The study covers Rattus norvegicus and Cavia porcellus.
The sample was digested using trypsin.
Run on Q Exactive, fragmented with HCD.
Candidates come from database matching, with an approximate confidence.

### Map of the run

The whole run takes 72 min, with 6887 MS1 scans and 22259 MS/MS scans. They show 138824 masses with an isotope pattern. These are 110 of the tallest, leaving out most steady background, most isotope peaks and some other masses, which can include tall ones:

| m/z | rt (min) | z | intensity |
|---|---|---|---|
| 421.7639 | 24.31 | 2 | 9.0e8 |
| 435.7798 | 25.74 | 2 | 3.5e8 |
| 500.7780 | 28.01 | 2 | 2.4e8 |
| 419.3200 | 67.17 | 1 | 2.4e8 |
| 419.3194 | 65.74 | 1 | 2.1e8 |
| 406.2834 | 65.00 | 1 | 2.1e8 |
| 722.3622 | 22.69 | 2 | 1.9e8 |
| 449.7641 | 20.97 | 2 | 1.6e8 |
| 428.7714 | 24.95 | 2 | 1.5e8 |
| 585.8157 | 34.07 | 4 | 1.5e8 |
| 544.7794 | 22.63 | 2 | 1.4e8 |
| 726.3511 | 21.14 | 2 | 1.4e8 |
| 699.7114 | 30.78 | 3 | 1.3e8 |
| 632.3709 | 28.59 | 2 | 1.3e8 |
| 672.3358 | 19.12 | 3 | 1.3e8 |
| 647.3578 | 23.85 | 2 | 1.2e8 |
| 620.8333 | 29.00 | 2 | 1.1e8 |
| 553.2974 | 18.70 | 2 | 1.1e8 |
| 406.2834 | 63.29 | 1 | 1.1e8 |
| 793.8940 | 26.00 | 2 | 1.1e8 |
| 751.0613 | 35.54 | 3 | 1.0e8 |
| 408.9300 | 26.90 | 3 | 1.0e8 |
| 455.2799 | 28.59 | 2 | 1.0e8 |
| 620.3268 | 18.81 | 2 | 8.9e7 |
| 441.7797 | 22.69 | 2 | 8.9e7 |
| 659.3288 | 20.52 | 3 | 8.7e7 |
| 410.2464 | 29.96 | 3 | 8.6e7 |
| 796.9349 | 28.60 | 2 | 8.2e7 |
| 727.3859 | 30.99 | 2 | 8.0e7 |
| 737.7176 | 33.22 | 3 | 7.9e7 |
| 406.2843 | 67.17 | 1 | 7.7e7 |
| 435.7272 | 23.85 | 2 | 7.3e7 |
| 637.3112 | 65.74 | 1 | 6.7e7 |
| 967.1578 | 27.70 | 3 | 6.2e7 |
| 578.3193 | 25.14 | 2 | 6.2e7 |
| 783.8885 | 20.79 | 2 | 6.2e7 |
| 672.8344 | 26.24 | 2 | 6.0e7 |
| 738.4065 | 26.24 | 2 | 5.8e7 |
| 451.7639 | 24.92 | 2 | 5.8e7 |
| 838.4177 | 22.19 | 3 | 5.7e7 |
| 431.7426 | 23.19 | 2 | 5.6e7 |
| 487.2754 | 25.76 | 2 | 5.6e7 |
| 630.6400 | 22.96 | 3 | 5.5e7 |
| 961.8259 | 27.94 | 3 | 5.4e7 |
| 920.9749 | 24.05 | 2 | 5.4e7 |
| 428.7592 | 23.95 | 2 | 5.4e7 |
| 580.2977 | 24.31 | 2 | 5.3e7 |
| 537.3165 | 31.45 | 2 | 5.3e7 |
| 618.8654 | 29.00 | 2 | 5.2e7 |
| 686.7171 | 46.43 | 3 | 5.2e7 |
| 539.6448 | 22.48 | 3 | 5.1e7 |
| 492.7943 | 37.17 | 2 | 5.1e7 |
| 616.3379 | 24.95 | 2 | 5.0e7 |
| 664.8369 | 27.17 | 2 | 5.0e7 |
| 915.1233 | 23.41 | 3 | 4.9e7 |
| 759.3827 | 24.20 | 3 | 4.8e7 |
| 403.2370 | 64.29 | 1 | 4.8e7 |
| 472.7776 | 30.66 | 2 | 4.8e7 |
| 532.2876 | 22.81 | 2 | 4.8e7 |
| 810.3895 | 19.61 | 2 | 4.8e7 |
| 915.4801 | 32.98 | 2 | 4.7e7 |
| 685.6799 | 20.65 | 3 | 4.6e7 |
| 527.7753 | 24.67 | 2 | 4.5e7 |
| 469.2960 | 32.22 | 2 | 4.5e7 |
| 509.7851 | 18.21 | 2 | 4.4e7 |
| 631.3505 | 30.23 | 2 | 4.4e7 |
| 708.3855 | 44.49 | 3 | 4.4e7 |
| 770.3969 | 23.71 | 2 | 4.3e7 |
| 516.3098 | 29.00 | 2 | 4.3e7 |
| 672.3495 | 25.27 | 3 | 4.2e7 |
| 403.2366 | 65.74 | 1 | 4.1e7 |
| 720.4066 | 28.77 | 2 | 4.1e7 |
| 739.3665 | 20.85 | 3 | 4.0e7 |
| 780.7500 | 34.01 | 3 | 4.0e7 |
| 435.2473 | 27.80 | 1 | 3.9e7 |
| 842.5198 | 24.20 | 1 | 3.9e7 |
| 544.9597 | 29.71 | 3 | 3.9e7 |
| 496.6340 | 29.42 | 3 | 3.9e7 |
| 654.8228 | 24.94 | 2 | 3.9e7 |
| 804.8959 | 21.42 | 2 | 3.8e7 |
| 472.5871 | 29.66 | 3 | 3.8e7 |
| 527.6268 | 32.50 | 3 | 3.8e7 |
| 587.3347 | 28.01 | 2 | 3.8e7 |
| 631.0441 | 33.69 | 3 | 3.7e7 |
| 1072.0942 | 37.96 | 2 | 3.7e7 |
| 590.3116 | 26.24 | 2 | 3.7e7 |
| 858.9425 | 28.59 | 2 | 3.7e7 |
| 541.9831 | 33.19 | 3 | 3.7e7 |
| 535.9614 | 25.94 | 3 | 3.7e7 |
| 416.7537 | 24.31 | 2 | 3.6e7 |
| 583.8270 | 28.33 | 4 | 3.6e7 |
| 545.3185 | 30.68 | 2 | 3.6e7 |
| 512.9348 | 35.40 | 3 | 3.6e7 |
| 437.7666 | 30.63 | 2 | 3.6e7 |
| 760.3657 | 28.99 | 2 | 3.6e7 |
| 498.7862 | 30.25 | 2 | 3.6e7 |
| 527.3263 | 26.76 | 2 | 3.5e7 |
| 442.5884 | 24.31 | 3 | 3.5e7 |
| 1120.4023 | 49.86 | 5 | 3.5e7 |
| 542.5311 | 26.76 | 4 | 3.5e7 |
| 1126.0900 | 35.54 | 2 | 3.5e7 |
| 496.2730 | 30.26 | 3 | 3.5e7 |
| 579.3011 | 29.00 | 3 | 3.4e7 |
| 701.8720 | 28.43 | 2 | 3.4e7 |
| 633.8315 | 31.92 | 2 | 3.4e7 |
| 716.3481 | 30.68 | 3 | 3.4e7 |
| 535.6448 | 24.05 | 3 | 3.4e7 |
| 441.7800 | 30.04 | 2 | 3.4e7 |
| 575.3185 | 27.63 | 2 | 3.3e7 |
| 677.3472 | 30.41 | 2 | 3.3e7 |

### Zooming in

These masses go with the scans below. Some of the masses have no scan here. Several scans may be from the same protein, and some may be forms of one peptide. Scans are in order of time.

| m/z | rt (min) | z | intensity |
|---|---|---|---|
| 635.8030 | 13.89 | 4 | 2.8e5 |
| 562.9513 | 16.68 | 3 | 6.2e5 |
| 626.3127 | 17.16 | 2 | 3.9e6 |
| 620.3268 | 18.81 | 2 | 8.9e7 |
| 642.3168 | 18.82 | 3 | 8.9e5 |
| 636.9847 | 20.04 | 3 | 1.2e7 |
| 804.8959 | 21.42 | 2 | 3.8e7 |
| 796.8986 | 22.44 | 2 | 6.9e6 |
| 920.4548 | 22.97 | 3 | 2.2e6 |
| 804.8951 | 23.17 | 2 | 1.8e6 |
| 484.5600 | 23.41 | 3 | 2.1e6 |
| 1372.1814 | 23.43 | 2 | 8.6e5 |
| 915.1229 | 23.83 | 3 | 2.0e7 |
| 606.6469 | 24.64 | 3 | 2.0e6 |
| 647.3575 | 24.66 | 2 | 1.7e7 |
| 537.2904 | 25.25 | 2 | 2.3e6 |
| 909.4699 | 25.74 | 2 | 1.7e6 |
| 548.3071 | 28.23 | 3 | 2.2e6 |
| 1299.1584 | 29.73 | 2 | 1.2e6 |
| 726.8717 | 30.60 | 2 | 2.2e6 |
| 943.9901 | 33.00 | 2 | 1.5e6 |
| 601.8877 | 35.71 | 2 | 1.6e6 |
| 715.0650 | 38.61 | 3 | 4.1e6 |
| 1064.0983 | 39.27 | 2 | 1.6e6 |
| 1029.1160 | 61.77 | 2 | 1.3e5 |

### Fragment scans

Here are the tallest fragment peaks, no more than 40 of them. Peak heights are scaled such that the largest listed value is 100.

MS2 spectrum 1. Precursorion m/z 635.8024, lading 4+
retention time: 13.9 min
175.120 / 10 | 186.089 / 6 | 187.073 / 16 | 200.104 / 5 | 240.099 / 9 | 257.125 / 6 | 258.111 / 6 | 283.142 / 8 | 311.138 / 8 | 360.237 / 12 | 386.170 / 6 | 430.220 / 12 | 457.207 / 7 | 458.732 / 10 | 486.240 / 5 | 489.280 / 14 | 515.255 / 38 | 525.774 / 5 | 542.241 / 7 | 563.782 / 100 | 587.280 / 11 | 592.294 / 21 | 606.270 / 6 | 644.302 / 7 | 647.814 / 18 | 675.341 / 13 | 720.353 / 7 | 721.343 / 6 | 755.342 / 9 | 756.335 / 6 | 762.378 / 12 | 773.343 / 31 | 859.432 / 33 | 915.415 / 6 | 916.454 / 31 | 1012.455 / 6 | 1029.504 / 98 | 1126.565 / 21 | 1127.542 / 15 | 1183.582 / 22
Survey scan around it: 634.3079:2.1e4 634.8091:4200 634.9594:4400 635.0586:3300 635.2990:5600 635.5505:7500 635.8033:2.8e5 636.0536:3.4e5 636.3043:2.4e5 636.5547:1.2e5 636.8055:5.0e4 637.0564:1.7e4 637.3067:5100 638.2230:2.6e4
Ranking:
1. GETGNKGEP(+15.99)GSAGAQGPP(+15.99)GPSGEEGKR (70%)
Source protein: Collagen alpha-2(I) chain (Col1a2, P02466), if the peptide is right
Matched peaks: y11++ (563.782); y10 (1029.504); y10++ (515.255); y8 (859.432); y9 (916.454); b8 (773.343); y12 (1183.582); y12++ (592.294); y11 (1126.565); y13-NH3++ (647.814); b2 (187.073); y4 (489.280); y6 (675.341); y7 (762.378); y3 (360.237); y8++ (430.220); b6 (587.280); y9++ (458.732); y1 (175.120); P(+15.99)GS-H2O internal (240.099); b8-H2O (755.342); QGP internal (283.142); b12-H2O++ (542.241); y15++ (720.353); b7 (644.302); P(+15.99)GSAGA internal (457.207); GAQ internal (257.125); QG internal (186.089); P(+15.99)GSAG internal (386.170); b17++ (756.335); b11-H2O (1012.455); b14-H2O++ (606.270); P(+15.99)GS internal (258.111); AQ internal (200.104)

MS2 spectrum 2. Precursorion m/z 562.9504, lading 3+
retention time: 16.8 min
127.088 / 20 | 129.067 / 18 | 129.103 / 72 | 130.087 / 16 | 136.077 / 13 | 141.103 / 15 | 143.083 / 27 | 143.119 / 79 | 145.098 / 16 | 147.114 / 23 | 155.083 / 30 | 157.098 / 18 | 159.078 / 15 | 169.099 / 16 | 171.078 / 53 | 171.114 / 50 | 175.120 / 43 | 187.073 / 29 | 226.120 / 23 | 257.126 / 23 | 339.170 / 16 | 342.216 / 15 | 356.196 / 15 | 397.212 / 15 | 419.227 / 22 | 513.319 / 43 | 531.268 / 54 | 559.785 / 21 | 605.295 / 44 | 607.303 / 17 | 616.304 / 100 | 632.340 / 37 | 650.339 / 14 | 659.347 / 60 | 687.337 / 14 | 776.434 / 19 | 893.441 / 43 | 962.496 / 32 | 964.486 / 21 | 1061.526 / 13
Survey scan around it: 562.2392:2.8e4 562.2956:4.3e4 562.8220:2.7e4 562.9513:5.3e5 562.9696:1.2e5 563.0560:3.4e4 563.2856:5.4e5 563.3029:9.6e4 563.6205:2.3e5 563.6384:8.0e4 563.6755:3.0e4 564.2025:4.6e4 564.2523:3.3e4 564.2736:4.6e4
Ranking: no reliable match

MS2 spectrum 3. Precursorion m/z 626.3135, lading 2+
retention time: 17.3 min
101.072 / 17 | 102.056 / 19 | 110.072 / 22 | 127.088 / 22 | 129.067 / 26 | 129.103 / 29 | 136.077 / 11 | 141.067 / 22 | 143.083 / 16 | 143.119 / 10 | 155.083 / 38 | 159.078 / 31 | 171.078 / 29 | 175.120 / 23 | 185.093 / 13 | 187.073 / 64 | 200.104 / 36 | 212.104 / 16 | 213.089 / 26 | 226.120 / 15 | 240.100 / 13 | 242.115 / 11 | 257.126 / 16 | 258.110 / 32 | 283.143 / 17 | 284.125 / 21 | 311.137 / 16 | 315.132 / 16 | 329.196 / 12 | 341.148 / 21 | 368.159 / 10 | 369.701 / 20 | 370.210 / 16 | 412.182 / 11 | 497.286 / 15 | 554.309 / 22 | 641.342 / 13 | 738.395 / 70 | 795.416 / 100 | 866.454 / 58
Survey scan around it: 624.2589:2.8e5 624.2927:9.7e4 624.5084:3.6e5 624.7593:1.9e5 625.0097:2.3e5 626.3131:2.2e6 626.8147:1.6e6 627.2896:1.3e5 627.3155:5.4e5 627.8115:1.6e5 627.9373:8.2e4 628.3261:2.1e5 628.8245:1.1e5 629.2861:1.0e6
Ranking:
1. GEAGAAGPSGPAGPR (99%)
Source protein: Collagen alpha-2(I) chain (Col1a2, P02466)
Matched peaks: y9 (795.416); y8 (738.395); b2 (187.073); y10 (866.454); GP internal (155.083); AGA internal (200.104); b3 (258.110); a2 (159.078); AG internal (129.067); y1 (175.120); y6 (554.309); GP-CO internal (127.088); y8++ (369.701); immonium E (102.056); GPAG internal (283.143); AG-CO internal (101.072); AA internal (143.083); b4 (315.132); GAAG internal (257.126); AGP internal (226.120); y5 (497.286); PS internal (185.093); b3-H2O (240.100); y7 (641.342); y3 (329.196); GPS internal (242.115); b5-H2O (368.159)

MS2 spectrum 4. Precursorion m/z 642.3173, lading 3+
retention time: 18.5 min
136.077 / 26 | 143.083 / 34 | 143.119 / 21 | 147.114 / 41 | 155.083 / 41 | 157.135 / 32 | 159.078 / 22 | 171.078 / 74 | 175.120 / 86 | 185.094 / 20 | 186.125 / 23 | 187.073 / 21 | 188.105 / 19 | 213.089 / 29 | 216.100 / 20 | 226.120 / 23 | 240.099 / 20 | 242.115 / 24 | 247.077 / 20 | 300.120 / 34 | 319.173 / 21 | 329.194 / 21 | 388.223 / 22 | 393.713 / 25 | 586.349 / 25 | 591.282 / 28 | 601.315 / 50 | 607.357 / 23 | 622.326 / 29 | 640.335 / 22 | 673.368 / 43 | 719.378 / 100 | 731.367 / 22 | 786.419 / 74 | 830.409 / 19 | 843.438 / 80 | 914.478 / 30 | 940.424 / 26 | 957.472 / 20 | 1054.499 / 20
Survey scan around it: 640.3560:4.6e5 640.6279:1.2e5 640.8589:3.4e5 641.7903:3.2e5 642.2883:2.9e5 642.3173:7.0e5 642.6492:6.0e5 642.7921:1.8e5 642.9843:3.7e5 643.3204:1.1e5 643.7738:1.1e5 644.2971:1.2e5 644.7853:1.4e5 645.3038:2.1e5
Ranking:
1. GERGPP(+15.99)GESGAAGP(+15.99)SGPIGSR (35%)
Source protein: a variant or close relative of Collagen alpha-2(I) chain (Col1a2, P02466), if the peptide is right
Matched peaks: y1 (175.120); y9 (843.438); y8 (786.419); y7 (673.368); P(+15.99)GE internal (300.120); y10 (914.478); b10 (940.424); y8++ (393.713); AGP(+15.99) internal (242.115); a2 (159.078); y3 (319.173); b2 (187.073); SGA internal (216.100)

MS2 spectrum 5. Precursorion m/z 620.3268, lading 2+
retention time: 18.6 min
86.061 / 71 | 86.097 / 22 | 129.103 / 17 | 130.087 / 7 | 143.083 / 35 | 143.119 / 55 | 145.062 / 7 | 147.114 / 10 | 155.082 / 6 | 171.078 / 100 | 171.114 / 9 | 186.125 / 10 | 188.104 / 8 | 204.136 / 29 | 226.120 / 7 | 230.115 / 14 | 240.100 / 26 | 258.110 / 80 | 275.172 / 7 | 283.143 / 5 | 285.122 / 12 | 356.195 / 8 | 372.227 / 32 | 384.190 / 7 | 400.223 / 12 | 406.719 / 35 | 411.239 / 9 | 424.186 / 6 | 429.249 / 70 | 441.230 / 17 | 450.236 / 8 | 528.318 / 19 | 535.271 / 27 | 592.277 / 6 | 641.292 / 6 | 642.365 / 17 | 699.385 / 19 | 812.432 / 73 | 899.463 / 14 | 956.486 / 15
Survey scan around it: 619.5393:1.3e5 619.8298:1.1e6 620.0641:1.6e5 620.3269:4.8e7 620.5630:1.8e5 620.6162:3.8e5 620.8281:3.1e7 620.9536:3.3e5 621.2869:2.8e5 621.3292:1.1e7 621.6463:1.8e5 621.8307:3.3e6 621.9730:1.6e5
Ranking:
1. GLP(+15.99)GSP(+15.99)GNVGPAGK (90%)
Source protein: Collagen alpha-2(I) chain (Col1a2, P02466)
Matched peaks: P(+15.99)G internal (171.078); P(+15.99)GS internal (258.110); y9 (812.432); y5 (429.249); a2 (143.119); P(+15.99)G-CO internal (143.083); y9++ (406.719); y4 (372.227); y2 (204.136); y12++ (535.271); P(+15.99)GS-H2O internal (240.100); immonium L/I (86.097); y6 (528.318); y8 (699.385); y1-H2O (129.103); y7 (642.365); y10-H2O++ (441.230); y11 (956.486); y10 (899.463); P(+15.99)GN internal (285.122); y1 (147.114); y2-H2O (186.125); b2 (171.114); y10++ (450.236); P(+15.99)GNV internal (384.190); GPA internal (226.120); GS internal (145.062); y1-NH3 (130.087); y3 (275.172); GP internal (155.082); GPAG internal (283.143)

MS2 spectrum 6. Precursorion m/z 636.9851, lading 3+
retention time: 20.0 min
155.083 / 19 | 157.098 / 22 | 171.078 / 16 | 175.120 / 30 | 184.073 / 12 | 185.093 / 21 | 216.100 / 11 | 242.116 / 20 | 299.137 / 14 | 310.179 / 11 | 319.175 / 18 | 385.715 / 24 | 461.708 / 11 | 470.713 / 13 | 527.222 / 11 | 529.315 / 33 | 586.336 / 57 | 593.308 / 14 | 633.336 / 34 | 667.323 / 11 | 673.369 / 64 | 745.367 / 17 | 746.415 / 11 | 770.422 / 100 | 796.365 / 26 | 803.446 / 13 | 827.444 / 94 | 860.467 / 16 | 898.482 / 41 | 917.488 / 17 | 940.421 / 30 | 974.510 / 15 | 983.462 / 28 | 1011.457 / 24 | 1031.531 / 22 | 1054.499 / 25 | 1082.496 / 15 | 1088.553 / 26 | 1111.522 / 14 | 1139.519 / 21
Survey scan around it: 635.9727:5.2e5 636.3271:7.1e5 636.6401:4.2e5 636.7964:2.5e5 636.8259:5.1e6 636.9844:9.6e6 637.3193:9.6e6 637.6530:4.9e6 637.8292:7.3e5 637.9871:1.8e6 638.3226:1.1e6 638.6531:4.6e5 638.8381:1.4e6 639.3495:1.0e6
Ranking:
1. GERGPP(+15.99)GESGAAGPSGPIGSR (70%)
Source protein: a variant or close relative of Collagen alpha-2(I) chain (Col1a2, P02466), if the peptide is right
Matched peaks: y8 (770.422); y9 (827.444); y7 (673.369); y6 (586.336); y10 (898.482); y5 (529.315); y1 (175.120); b10 (940.421); a11 (983.462); b8 (796.365); a12 (1054.499); y8++ (385.715); b11 (1011.457); PS-CO internal (157.098); PS internal (185.093); b13 (1139.519); GPS internal (242.116); GP internal (155.083); y3 (319.175); P(+15.99)G internal (171.078); b12 (1082.496); GPSG internal (299.137); a13 (1111.522); b10++ (470.713); SGA internal (216.100); b7 (667.323); b10-H2O++ (461.708)

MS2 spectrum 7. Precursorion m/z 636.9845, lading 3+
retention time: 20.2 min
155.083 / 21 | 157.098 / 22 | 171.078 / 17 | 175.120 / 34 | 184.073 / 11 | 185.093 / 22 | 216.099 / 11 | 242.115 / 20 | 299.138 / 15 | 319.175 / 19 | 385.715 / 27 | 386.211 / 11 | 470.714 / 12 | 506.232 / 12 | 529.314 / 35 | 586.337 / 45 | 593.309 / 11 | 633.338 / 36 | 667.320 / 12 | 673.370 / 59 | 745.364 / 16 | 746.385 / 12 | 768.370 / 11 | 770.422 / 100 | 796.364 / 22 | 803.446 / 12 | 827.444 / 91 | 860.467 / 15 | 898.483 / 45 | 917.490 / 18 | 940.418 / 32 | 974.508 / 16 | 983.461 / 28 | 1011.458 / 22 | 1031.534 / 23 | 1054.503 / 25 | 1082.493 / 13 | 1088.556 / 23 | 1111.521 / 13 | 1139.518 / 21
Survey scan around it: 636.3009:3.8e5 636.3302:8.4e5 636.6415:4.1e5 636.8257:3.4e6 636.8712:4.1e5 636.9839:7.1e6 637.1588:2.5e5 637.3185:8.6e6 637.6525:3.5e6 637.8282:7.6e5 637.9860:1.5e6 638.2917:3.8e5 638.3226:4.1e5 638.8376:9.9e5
Ranking:
1. GERGPP(+15.99)GESGAAGPSGPIGSR (65%)
Source protein: a variant or close relative of Collagen alpha-2(I) chain (Col1a2, P02466), if the peptide is right
Matched peaks: y8 (770.422); y9 (827.444); y7 (673.370); y6 (586.337); y10 (898.483); y5 (529.314); y1 (175.120); b10 (940.418); a11 (983.461); y8++ (385.715); a12 (1054.503); PS internal (185.093); b8 (796.364); PS-CO internal (157.098); b11 (1011.458); GP internal (155.083); b13 (1139.518); GPS internal (242.115); y3 (319.175); P(+15.99)G internal (171.078); GPSG internal (299.138); a13 (1111.521); b12 (1082.493); b7 (667.320); b10++ (470.714); b11++ (506.232); a8 (768.370); SGA internal (216.099)

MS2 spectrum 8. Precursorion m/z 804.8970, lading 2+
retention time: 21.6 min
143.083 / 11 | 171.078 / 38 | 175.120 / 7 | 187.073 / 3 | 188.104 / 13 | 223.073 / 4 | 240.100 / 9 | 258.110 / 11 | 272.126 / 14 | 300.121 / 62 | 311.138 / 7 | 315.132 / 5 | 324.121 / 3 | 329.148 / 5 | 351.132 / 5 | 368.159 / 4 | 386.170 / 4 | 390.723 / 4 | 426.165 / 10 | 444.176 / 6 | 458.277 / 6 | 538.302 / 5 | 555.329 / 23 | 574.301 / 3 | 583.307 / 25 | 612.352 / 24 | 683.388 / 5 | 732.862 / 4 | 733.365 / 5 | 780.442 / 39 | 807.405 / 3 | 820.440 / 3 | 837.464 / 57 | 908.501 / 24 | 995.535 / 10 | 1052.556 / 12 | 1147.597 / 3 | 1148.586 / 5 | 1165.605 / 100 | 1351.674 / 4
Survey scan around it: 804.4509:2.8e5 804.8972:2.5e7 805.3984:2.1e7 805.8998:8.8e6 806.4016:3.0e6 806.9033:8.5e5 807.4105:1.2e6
Ranking:
1. GSP(+15.99)GEP(+15.99)GSAGPAGPP(+15.99)GLR (75%)
Source protein: Collagen alpha-2(I) chain (Col1a2, P02466), if the peptide is right
Matched peaks: y13 (1165.605); P(+15.99)GE internal (300.121); y9 (837.464); y8 (780.442); P(+15.99)G internal (171.078); y13++ (583.307); y10 (908.501); y6 (612.352); y5 (555.329); y12 (1052.556); P(+15.99)G-CO internal (143.083); b3 (258.110); b5-H2O (426.165); y11 (995.535); b3-H2O (240.100); y1 (175.120); y4 (458.277); b5 (444.176); y7 (683.388); P(+15.99)GSA internal (329.148); y5-NH3 (538.302); y13-NH3 (1148.586); b4 (315.132); y16++ isotope (733.365); y16++ (732.862); P(+15.99)GSAG internal (386.170); y15 (1351.674); GE internal (187.073); y13-H2O++ (574.301); y9-NH3 (820.440); y13-H2O (1147.597)

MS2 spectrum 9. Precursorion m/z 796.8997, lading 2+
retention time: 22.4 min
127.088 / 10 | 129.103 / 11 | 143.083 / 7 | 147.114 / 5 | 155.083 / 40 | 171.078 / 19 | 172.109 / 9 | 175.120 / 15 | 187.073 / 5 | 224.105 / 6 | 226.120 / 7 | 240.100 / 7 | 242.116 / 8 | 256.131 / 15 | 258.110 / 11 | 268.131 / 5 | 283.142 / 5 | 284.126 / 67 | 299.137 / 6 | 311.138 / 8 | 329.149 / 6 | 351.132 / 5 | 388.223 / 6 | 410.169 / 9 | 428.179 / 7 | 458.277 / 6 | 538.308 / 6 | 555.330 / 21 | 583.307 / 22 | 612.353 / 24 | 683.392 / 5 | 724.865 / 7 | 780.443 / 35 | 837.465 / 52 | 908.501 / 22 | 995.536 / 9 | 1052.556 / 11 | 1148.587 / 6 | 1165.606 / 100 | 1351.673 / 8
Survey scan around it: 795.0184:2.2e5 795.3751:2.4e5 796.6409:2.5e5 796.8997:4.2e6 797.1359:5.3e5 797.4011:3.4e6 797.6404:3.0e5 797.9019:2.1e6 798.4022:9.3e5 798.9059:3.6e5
Ranking:
1. GSPGEP(+15.99)GSAGPAGPP(+15.99)GLR (75%)
Source protein: Collagen alpha-2(I) chain (Col1a2, P02466), if the peptide is right
Matched peaks: y13 (1165.606); PGE internal (284.126); y9 (837.465); PG internal (155.083); y8 (780.443); y6 (612.353); y13++ (583.307); y10 (908.501); y5 (555.330); P(+15.99)G internal (171.078); y1 (175.120); y12 (1052.556); P(+15.99)GS internal (258.110); PG-CO internal (127.088); b5-H2O (410.169); y11 (995.536); y15 (1351.673); b3 (242.116); AGP internal (226.120); y16++ (724.865); P(+15.99)G-CO internal (143.083); b5 (428.179); P(+15.99)GS-H2O internal (240.100); b3-H2O (224.105); b4 (299.137); y4 (458.277); y13-NH3 (1148.587); y5-NH3 (538.308); P(+15.99)GSA internal (329.149); GE internal (187.073); y7 (683.392); GPAG internal (283.142); GPP(+15.99) internal (268.131)

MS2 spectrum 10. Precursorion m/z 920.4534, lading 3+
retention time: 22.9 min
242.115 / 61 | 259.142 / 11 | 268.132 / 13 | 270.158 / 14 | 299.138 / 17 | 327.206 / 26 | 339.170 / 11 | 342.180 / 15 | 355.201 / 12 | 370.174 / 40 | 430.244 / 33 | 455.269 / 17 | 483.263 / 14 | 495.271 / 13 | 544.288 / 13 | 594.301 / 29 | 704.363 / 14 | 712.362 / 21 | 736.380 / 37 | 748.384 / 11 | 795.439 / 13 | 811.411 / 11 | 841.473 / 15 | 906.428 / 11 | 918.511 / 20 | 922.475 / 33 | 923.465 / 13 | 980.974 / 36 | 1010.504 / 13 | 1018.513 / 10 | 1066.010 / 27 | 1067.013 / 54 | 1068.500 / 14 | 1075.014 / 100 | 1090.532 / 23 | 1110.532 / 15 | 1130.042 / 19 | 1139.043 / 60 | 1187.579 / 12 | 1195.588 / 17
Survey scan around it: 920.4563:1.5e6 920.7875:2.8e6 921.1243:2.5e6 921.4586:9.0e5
Ranking:
1. GAP(+15.99)GAIGAP(+15.99)GPAGASGDRGEAGAAGPSGPAGP(+15.99)R (15%)
2. GAP(+15.99)GAIGAP(+15.99)GPAGASGDRGEAGAAGPSGP(+15.99)AGPR (10%)
3. GAP(+15.99)GAIGAP(+15.99)GPAGASGDRGEAGAAGP(+15.99)SGPAGPR (10%)
Source protein: Collagen alpha-2(I) chain (Col1a2, P02466), if the peptide is right
Matched peaks (top candidate): y25++ (1075.014); b3 (242.115); y27++ (1139.043); b5 (370.174); y8-H2O (736.380); y23-H2O++ (980.974); y25-H2O++ (1066.010); y16++ (712.362); y27-H2O++ (1130.042); y28++ (1195.588); b4 (299.138); y26++ (1110.532); a5 (342.180); b6 (483.263); y2-H2O (270.158); P(+15.99)GP internal (268.132); y12 (1010.504); P(+15.99)GAI internal (355.201); y9 (811.411); AP(+15.99)GP internal (339.170)

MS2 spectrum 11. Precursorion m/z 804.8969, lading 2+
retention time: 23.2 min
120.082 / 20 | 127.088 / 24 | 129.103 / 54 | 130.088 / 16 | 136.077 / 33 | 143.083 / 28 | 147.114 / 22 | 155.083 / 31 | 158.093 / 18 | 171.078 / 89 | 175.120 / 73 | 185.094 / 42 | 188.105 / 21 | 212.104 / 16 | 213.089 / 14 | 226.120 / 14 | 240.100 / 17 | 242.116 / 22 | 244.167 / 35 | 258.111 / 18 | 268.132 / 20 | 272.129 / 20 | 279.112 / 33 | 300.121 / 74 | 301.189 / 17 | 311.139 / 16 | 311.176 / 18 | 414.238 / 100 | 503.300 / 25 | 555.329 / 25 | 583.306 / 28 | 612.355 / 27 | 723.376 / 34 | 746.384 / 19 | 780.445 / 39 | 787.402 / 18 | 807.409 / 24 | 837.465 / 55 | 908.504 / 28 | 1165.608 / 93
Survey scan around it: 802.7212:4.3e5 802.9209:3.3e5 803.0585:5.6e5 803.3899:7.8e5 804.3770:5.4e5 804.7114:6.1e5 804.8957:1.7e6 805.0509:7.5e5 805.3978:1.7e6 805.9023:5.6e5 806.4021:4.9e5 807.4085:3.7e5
Ranking:
1. GSP(+15.99)GEP(+15.99)GSAGPAGPP(+15.99)GLR (35%)
Source protein: Collagen alpha-2(I) chain (Col1a2, P02466), if the peptide is right
Matched peaks: y13 (1165.608); P(+15.99)GE internal (300.121); y1 (175.120); y9 (837.465); y8 (780.445); y10 (908.504); y13++ (583.306); y6 (612.355); y5 (555.329); GPP(+15.99) internal (268.132); b3 (258.111); y1-NH3 (158.093); b3-H2O (240.100); AGP internal (226.120)

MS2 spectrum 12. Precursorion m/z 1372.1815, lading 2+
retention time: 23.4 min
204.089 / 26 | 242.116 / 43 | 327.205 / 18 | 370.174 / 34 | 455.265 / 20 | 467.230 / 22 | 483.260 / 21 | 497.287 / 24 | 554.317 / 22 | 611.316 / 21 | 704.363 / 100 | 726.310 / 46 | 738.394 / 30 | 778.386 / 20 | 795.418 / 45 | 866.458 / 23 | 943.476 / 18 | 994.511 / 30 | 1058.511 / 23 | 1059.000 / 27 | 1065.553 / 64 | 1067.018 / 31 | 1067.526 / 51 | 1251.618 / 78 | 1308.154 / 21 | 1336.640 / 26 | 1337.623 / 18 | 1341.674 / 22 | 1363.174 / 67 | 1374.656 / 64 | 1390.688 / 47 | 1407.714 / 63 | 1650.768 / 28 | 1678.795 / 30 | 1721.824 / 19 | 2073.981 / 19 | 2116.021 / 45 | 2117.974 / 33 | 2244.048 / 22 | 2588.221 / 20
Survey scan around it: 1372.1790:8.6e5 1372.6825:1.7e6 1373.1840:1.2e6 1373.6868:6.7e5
Ranking:
1. GAP(+15.99)GAIGAP(+15.99)GPAGASGDRGEAGAAGPSGPAGPR (35%)
Source protein: Collagen alpha-2(I) chain (Col1a2, P02466), if the peptide is right
Matched peaks: y16++ (704.363); y15 (1251.618); precursor-H2O++ (1363.174); y13 (1065.553); y16 (1407.714); y25++ isotope (1067.526); y16-NH3 (1390.688); y9 (795.418); y25-NH3 (2116.021); b3 (242.116); b5 (370.174); y25++ (1067.018); y8 (738.394); b20 (1678.795); y12 (994.511); y5 (497.287); y25-NH3++ (1058.511); y10 (866.458); y27-NH3 (2244.048); P(+15.99)GPAGA internal (467.230); y31++ (1308.154); b8 (611.316); b6 (483.260); a6 (455.265); y9-NH3 (778.386)

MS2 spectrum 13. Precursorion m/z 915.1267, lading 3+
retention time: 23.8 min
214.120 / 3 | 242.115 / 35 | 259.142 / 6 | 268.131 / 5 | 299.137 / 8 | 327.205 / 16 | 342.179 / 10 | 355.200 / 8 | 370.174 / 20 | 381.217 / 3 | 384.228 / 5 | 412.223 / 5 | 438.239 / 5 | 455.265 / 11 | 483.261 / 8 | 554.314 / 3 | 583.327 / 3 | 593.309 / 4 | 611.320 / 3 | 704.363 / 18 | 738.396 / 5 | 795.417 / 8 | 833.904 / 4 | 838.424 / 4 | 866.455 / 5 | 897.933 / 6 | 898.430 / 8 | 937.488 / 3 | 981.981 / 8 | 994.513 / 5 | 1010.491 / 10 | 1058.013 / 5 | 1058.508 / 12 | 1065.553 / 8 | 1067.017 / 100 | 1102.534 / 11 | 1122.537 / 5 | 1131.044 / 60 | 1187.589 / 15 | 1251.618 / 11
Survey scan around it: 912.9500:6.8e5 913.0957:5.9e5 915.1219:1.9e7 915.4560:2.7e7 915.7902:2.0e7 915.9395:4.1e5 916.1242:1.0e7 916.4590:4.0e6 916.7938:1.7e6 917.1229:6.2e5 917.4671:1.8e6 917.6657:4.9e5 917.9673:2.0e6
Compared with scan 3, this peptide measures about 1491.75 Da heavier. Shared peaks include that scan's y6, y8, y9 and y10.
Ranking:
1. GAP(+15.99)GAIGAP(+15.99)GPAGASGDRGEAGAAGPSGPAGPR (70%)
Source protein: Collagen alpha-2(I) chain (Col1a2, P02466), if the peptide is right
Matched peaks: y25++ (1067.017); y27++ (1131.044); b3 (242.115); b5 (370.174); y16++ (704.363); y28++ (1187.589); y25-NH3++ (1058.508); y26++ (1102.534); a6 (455.265); y15 (1251.618); a5 (342.179); y24++ (1010.491); y9 (795.417); P(+15.99)GAI internal (355.200); b6 (483.261); y13 (1065.553); b4 (299.137); y23++ (981.981); y21++ isotope (898.430); y21++ (897.933); P(+15.99)GP internal (268.131); y10 (866.455); P(+15.99)GAIG internal (412.223); y25-H2O++ (1058.013); y8 (738.396); y12 (994.513); y27-NH3++ (1122.537); y19++ (833.904); b8-H2O (593.309); a3 (214.120); y11 (937.488); a8 (583.327); y6 (554.314); b8 (611.320)

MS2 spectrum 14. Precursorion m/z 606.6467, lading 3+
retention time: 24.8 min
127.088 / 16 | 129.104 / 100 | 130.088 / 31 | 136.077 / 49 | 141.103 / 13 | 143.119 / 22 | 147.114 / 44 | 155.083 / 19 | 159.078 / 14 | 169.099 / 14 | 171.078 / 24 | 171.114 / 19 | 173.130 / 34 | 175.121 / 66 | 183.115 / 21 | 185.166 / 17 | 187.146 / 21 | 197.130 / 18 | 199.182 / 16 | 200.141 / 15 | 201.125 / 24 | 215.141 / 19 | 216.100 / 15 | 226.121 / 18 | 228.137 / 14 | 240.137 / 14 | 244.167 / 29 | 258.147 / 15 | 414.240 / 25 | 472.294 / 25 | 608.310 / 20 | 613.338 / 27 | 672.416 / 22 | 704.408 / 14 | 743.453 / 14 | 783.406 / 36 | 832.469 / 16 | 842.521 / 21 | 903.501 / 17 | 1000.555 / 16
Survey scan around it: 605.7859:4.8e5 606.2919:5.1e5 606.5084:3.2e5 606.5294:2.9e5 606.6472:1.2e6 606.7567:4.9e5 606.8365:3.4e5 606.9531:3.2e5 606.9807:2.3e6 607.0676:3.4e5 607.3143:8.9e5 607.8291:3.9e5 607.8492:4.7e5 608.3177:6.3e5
Ranking:
1. TGPP(+15.99)GPSGITGPP(+15.99)GPP(+15.99)GAAGK (30%)
Source protein: Collagen alpha-2(I) chain (Col1a2, P02466), if the peptide is right
Matched peaks: y1-H2O (129.104); y1 (147.114); y9 (783.406); y1-NH3 (130.088); y7 (613.338); y3-NH3 (258.147); b2 (159.078); a3 (228.137)

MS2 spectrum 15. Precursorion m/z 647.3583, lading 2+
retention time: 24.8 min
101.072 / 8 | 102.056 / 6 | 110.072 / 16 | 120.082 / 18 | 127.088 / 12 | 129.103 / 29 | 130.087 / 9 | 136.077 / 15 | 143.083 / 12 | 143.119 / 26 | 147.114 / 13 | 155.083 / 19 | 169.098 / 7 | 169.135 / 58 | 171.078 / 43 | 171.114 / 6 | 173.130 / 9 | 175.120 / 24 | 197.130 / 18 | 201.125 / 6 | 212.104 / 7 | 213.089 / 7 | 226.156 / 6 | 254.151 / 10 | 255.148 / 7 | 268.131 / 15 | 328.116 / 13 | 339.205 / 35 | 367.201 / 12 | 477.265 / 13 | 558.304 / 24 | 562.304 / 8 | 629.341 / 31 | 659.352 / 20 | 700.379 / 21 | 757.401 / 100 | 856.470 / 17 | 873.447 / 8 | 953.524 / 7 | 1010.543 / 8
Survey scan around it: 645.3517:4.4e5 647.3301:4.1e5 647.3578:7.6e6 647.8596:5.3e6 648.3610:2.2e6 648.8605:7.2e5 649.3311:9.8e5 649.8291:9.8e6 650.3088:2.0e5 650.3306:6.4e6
Ranking:
1. GIP(+15.99)GPVGAAGATGPR (90%)
Source protein: Collagen alpha-2(I) chain (Col1a2, P02466)
Matched peaks: y9 (757.401); PV-CO internal (169.135); P(+15.99)G internal (171.078); y7 (629.341); a2 (143.119); y6 (558.304); y1 (175.120); y8 (700.379); GP internal (155.083); PV internal (197.130); y10 (856.470); P(+15.99)GP internal (268.131); y11++ (477.265); AA internal (143.083); P(+15.99)GPV internal (367.201); GP-CO internal (127.088); GPV internal (254.151); y12 (1010.543); y13++ (562.304); y11 (953.524); y2-NH3 (255.148); b2 (171.114)

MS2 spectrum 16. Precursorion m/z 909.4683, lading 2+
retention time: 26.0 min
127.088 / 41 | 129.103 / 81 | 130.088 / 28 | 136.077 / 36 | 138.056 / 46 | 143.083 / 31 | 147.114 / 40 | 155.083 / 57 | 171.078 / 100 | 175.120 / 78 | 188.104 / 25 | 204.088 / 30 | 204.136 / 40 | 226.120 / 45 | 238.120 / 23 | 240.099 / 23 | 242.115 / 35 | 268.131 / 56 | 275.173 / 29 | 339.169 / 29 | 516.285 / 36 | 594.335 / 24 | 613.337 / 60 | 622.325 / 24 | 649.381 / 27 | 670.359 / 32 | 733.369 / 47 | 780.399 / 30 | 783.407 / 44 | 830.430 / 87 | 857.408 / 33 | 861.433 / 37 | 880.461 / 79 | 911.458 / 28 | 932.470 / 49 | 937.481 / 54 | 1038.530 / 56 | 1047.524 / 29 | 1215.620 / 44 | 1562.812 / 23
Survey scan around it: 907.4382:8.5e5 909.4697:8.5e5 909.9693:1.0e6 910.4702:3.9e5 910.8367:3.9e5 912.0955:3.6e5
Ranking:
1. TGPP(+15.99)GPSGITGPP(+15.99)GPP(+15.99)GAAGK (60%)
2. TGPPGP(+15.99)SGITGPP(+15.99)GPP(+15.99)GAAGK (5%)
Source protein: Collagen alpha-2(I) chain (Col1a2, P02466), if the peptide is right
Matched peaks (top candidate): y19++ (830.430); y1-H2O (129.103); y10 (880.461); y7 (613.337); GPP(+15.99) internal (268.131); y12 (1038.530); y11 (937.481); y9 (783.407); y1 (147.114); y2 (204.136); y6 (516.285); GPS internal (242.115); y8 (670.359); b9 (780.399); PP(+15.99)GA internal (339.169); y3 (275.173); y1-NH3 (130.088); y18 (1562.812); b3-H2O (238.120)

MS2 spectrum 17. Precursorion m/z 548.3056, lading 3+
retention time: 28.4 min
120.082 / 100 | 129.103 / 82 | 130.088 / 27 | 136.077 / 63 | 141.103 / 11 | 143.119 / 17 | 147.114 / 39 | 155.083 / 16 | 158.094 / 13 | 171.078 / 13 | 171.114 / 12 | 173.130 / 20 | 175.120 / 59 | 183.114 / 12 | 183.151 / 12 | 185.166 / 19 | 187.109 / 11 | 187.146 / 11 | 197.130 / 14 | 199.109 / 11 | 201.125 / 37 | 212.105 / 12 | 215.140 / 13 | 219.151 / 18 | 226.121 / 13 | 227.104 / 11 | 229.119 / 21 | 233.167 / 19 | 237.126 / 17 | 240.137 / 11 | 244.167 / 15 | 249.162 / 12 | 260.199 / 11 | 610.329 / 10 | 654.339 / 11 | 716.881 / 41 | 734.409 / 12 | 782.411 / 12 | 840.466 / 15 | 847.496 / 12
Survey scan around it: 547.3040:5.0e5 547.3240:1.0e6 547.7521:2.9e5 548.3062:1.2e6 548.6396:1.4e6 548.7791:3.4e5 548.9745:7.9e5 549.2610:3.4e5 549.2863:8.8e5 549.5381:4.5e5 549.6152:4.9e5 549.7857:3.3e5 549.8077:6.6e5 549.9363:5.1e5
Ranking:
1. LPGGVVFHYRPGSTR (60%)
Source protein: Aggrecan core protein (Acan, P07897), if the peptide is right
Matched peaks: immonium F (120.082); immonium Y (136.077); y1 (175.120); y13++ (716.881); y1-NH3 (158.094); PGG internal (212.105); a2 (183.151); y10++ (610.329)

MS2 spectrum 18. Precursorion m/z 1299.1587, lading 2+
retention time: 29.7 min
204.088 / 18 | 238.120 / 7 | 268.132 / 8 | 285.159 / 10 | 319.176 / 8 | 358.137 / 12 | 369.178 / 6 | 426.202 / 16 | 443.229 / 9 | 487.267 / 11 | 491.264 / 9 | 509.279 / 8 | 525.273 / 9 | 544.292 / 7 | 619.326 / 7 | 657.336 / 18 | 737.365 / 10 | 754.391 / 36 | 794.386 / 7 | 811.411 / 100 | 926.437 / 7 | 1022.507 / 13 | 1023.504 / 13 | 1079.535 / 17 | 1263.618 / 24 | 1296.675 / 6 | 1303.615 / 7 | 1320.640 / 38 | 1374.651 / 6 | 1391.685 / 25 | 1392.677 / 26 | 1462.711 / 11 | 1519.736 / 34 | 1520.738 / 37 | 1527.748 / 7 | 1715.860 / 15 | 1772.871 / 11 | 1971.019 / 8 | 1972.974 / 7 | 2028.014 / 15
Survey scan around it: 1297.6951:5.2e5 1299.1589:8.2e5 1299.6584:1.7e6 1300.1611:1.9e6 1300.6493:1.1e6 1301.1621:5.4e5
Ranking:
1. GENGIVGPTGPVGAAGPSGPNGPP(+15.99)GPAGSR (90%)
Source protein: Collagen alpha-2(I) chain (Col1a2, P02466)
Matched peaks: y9 (811.411); y15 (1320.640); y18 isotope (1520.738); y8 (754.391); y18 (1519.736); y16 isotope (1392.677); y16 (1391.685); y14 (1263.618); y7 (657.336); y12 (1079.535); y20 (1715.860); y24 (2028.014); y11 isotope (1023.504); y11 (1022.507); b4 (358.137); y17 (1462.711); y21 (1772.871); y5 (487.267); NGI internal (285.159); y8-NH3 (737.365); y3 (319.176); GPP(+15.99) internal (268.132); PTGPVG internal (509.279); y9-NH3 (794.386); y15-NH3 (1303.615); y6 (544.292); y16-NH3 (1374.651)

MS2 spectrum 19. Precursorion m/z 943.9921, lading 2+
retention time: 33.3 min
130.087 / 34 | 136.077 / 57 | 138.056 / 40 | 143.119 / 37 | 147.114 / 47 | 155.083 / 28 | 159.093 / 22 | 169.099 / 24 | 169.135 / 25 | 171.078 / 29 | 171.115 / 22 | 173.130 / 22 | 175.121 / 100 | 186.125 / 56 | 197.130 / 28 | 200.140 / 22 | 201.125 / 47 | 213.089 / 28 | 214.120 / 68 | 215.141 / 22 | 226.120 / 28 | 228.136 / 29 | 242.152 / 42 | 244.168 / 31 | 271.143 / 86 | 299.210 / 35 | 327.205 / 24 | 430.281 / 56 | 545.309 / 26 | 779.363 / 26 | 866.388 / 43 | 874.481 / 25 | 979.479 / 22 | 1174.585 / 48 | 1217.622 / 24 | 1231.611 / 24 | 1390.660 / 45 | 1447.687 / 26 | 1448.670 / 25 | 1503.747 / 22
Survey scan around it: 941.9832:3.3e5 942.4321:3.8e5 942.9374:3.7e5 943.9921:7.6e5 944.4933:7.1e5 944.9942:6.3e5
Ranking:
1. (+57.02)-GVGIISEGNETVEDIAAR (40%)
Source protein: Sodium/potassium-transporting ATPase subunit alpha-1 (Atp1a1, P06685) (or a close relative), if the peptide is right
Matched peaks: y1 (175.121); b3 (271.143); b2 (214.120); a2 (186.125); y4 (430.281); y11 (1174.585); y13 (1390.660); y5 (545.309); y14 (1503.747)

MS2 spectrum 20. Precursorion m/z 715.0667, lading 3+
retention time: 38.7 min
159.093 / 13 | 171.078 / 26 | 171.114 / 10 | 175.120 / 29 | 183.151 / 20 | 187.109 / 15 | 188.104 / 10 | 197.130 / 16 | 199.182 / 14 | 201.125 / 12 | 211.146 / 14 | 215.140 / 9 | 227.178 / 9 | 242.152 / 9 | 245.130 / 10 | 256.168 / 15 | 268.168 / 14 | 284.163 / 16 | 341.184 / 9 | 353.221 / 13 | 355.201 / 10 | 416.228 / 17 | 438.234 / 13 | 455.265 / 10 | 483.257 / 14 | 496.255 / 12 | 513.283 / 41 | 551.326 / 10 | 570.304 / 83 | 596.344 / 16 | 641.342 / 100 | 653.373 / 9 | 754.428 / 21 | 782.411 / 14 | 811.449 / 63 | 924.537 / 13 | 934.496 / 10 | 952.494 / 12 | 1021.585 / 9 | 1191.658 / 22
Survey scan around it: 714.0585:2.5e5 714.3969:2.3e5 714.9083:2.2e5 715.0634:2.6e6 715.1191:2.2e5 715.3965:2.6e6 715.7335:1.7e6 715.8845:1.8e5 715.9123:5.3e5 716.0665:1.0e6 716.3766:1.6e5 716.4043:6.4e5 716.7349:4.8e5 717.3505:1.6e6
Ranking:
1. GLP(+15.99)GIAGALGEP(+15.99)GPLGIAGPP(+15.99)GAR (70%)
Source protein: a variant or close relative of Collagen alpha-2(I) chain (Col1a2, P02466), if the peptide is right
Matched peaks: y7 (641.342); y6 (570.304); y9 (811.449); y5 (513.283); y1 (175.120); P(+15.99)G internal (171.078); y13 (1191.658); y8 (754.428); PL-CO internal (183.151); y4 (416.228); b3 (284.163); a3 (256.168); P(+15.99)GIAGA internal (483.257); GPL internal (268.168); PL internal (211.146); y10 (924.537); y5-NH3 (496.255); P(+15.99)GPLGI internal (551.326); b2 (171.114); P(+15.99)GIA internal (355.201); b8 (653.373); y11 (1021.585); b4 (341.184); GIA internal (242.152)

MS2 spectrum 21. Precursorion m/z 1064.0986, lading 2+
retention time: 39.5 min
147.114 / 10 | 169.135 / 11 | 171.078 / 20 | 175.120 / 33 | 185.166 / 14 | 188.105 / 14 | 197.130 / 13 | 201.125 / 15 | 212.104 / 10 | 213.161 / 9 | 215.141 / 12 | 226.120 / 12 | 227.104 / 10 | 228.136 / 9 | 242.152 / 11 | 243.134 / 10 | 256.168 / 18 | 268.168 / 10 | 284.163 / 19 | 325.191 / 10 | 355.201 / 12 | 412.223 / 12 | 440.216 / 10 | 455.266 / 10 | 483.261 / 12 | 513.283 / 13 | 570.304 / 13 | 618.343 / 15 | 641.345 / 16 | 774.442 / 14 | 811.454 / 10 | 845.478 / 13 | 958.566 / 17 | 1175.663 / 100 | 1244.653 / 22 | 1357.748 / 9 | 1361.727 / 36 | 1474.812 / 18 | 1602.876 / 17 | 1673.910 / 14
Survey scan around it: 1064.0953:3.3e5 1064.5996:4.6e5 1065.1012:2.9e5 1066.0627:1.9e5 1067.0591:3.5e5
Ranking:
1. GLP(+15.99)GIAGALGEPGPLGIAGPP(+15.99)GAR (35%)
Source protein: a variant or close relative of Collagen alpha-2(I) chain (Col1a2, P02466), if the peptide is right
Matched peaks: y13 (1175.663); y15 (1361.727); y1 (175.120); P(+15.99)G internal (171.078); b3 (284.163); y16 (1474.812); a3 (256.168); y18 (1602.876); y7 (641.345); y19 (1673.910); y6 (570.304); y5 (513.283); P(+15.99)GIAGA internal (483.261); P(+15.99)GIA internal (355.201); AGP internal (226.120); P(+15.99)GIAG internal (412.223); GIA internal (242.152); y9 (811.454); GPL internal (268.168); GPLG internal (325.191); EP internal (227.104)

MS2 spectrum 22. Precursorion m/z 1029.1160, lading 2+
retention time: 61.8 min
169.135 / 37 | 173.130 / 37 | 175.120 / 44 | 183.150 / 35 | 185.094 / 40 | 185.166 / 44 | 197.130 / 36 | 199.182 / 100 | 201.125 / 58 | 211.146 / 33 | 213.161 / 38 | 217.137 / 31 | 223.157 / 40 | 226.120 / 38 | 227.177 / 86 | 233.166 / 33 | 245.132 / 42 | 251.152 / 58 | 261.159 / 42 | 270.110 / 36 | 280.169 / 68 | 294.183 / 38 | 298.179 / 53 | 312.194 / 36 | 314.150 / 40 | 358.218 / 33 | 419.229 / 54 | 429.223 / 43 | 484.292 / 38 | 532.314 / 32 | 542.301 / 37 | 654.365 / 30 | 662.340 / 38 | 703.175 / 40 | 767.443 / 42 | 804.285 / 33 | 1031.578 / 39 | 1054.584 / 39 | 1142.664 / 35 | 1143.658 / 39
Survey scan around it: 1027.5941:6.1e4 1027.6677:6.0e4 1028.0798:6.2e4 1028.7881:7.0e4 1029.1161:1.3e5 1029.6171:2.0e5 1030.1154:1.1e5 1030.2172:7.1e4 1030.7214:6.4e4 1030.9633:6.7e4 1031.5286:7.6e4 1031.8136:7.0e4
Ranking:
1. IIFPSIMLLPLTWLSANK (90%)
Source protein: NADH-ubiquinone oxidoreductase chain 4 (Mt-nd4, P05508)
Matched peaks: a2 (199.182); b2 (227.177); PSI-H2O internal (280.169); y4 (419.229); PSI internal (298.179); PSIM internal (429.223); y2 (261.159); y10 isotope (1143.658); PLT-H2O internal (294.183); PLT internal (312.194); y10 (1142.664); IFP internal (358.218); y5 (532.314)

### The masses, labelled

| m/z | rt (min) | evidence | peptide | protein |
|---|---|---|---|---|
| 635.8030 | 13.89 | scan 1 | GETGNKGEP(+15.99)GSAGAQGPP(+15.99)GPSGEEGKR (uncertain) | Col1a2, if the peptide is right |
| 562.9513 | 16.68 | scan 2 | no label | - |
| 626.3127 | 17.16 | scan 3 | GEAGAAGPSGPAGPR | Col1a2 |
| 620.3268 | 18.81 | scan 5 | GLP(+15.99)GSP(+15.99)GNVGPAGK | Col1a2 |
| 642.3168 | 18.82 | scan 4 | GERGPP(+15.99)GESGAAGP(+15.99)SGPIGSR (only a guess) | a variant or close relative of Col1a2, if the peptide is right |
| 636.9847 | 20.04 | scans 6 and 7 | GERGPP(+15.99)GESGAAGPSGPIGSR (uncertain) | a variant or close relative of Col1a2, if the peptide is right |
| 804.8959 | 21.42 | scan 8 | GSP(+15.99)GEP(+15.99)GSAGPAGPP(+15.99)GLR (uncertain) | Col1a2, if the peptide is right |
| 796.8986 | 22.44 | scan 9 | GSPGEP(+15.99)GSAGPAGPP(+15.99)GLR (uncertain) | Col1a2, if the peptide is right |
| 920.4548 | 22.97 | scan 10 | GAP(+15.99)GAIGAP(+15.99)GPAGASGDRGEAGAAGPSGPAGP(+15.99)R (only a guess) | Col1a2, if the peptide is right |
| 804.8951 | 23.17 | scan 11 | GSP(+15.99)GEP(+15.99)GSAGPAGPP(+15.99)GLR (only a guess) | Col1a2, if the peptide is right |
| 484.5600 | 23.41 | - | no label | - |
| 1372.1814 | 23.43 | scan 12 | GAP(+15.99)GAIGAP(+15.99)GPAGASGDRGEAGAAGPSGPAGPR (only a guess) | Col1a2, if the peptide is right |
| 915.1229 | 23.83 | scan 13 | GAP(+15.99)GAIGAP(+15.99)GPAGASGDRGEAGAAGPSGPAGPR (uncertain) | Col1a2, if the peptide is right |
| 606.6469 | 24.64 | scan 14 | TGPP(+15.99)GPSGITGPP(+15.99)GPP(+15.99)GAAGK (only a guess) | Col1a2, if the peptide is right |
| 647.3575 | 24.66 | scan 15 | GIP(+15.99)GPVGAAGATGPR | Col1a2 |
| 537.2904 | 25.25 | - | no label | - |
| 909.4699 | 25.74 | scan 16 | TGPP(+15.99)GPSGITGPP(+15.99)GPP(+15.99)GAAGK (uncertain) | Col1a2, if the peptide is right |
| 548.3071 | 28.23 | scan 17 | LPGGVVFHYRPGSTR (uncertain) | Acan, if the peptide is right |
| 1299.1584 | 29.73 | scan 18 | GENGIVGPTGPVGAAGPSGPNGPP(+15.99)GPAGSR | Col1a2 |
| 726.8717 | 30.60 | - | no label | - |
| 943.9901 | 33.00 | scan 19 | (+57.02)-GVGIISEGNETVEDIAAR (only a guess) | Atp1a1 (or a close relative), if the peptide is right |
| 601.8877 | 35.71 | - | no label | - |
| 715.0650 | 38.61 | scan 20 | GLP(+15.99)GIAGALGEP(+15.99)GPLGIAGPP(+15.99)GAR (uncertain) | a variant or close relative of Col1a2, if the peptide is right |
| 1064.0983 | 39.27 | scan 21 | GLP(+15.99)GIAGALGEPGPLGIAGPP(+15.99)GAR (only a guess) | a variant or close relative of Col1a2, if the peptide is right |
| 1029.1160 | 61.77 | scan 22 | IIFPSIMLLPLTWLSANK | Mt-nd4 |

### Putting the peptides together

- Scans 3, 5, 15 and 18: 4 peptides of Collagen alpha-2(I) chain (Col1a2, P02466). These scans cover residues 334-348, 457-470, 700-714 and 754-783 of its 1372 residues. Scans 1, 4, 6, 7, 8, 9, 10, 11, 12, 13, 14, 16, 20 and 21 may belong here too.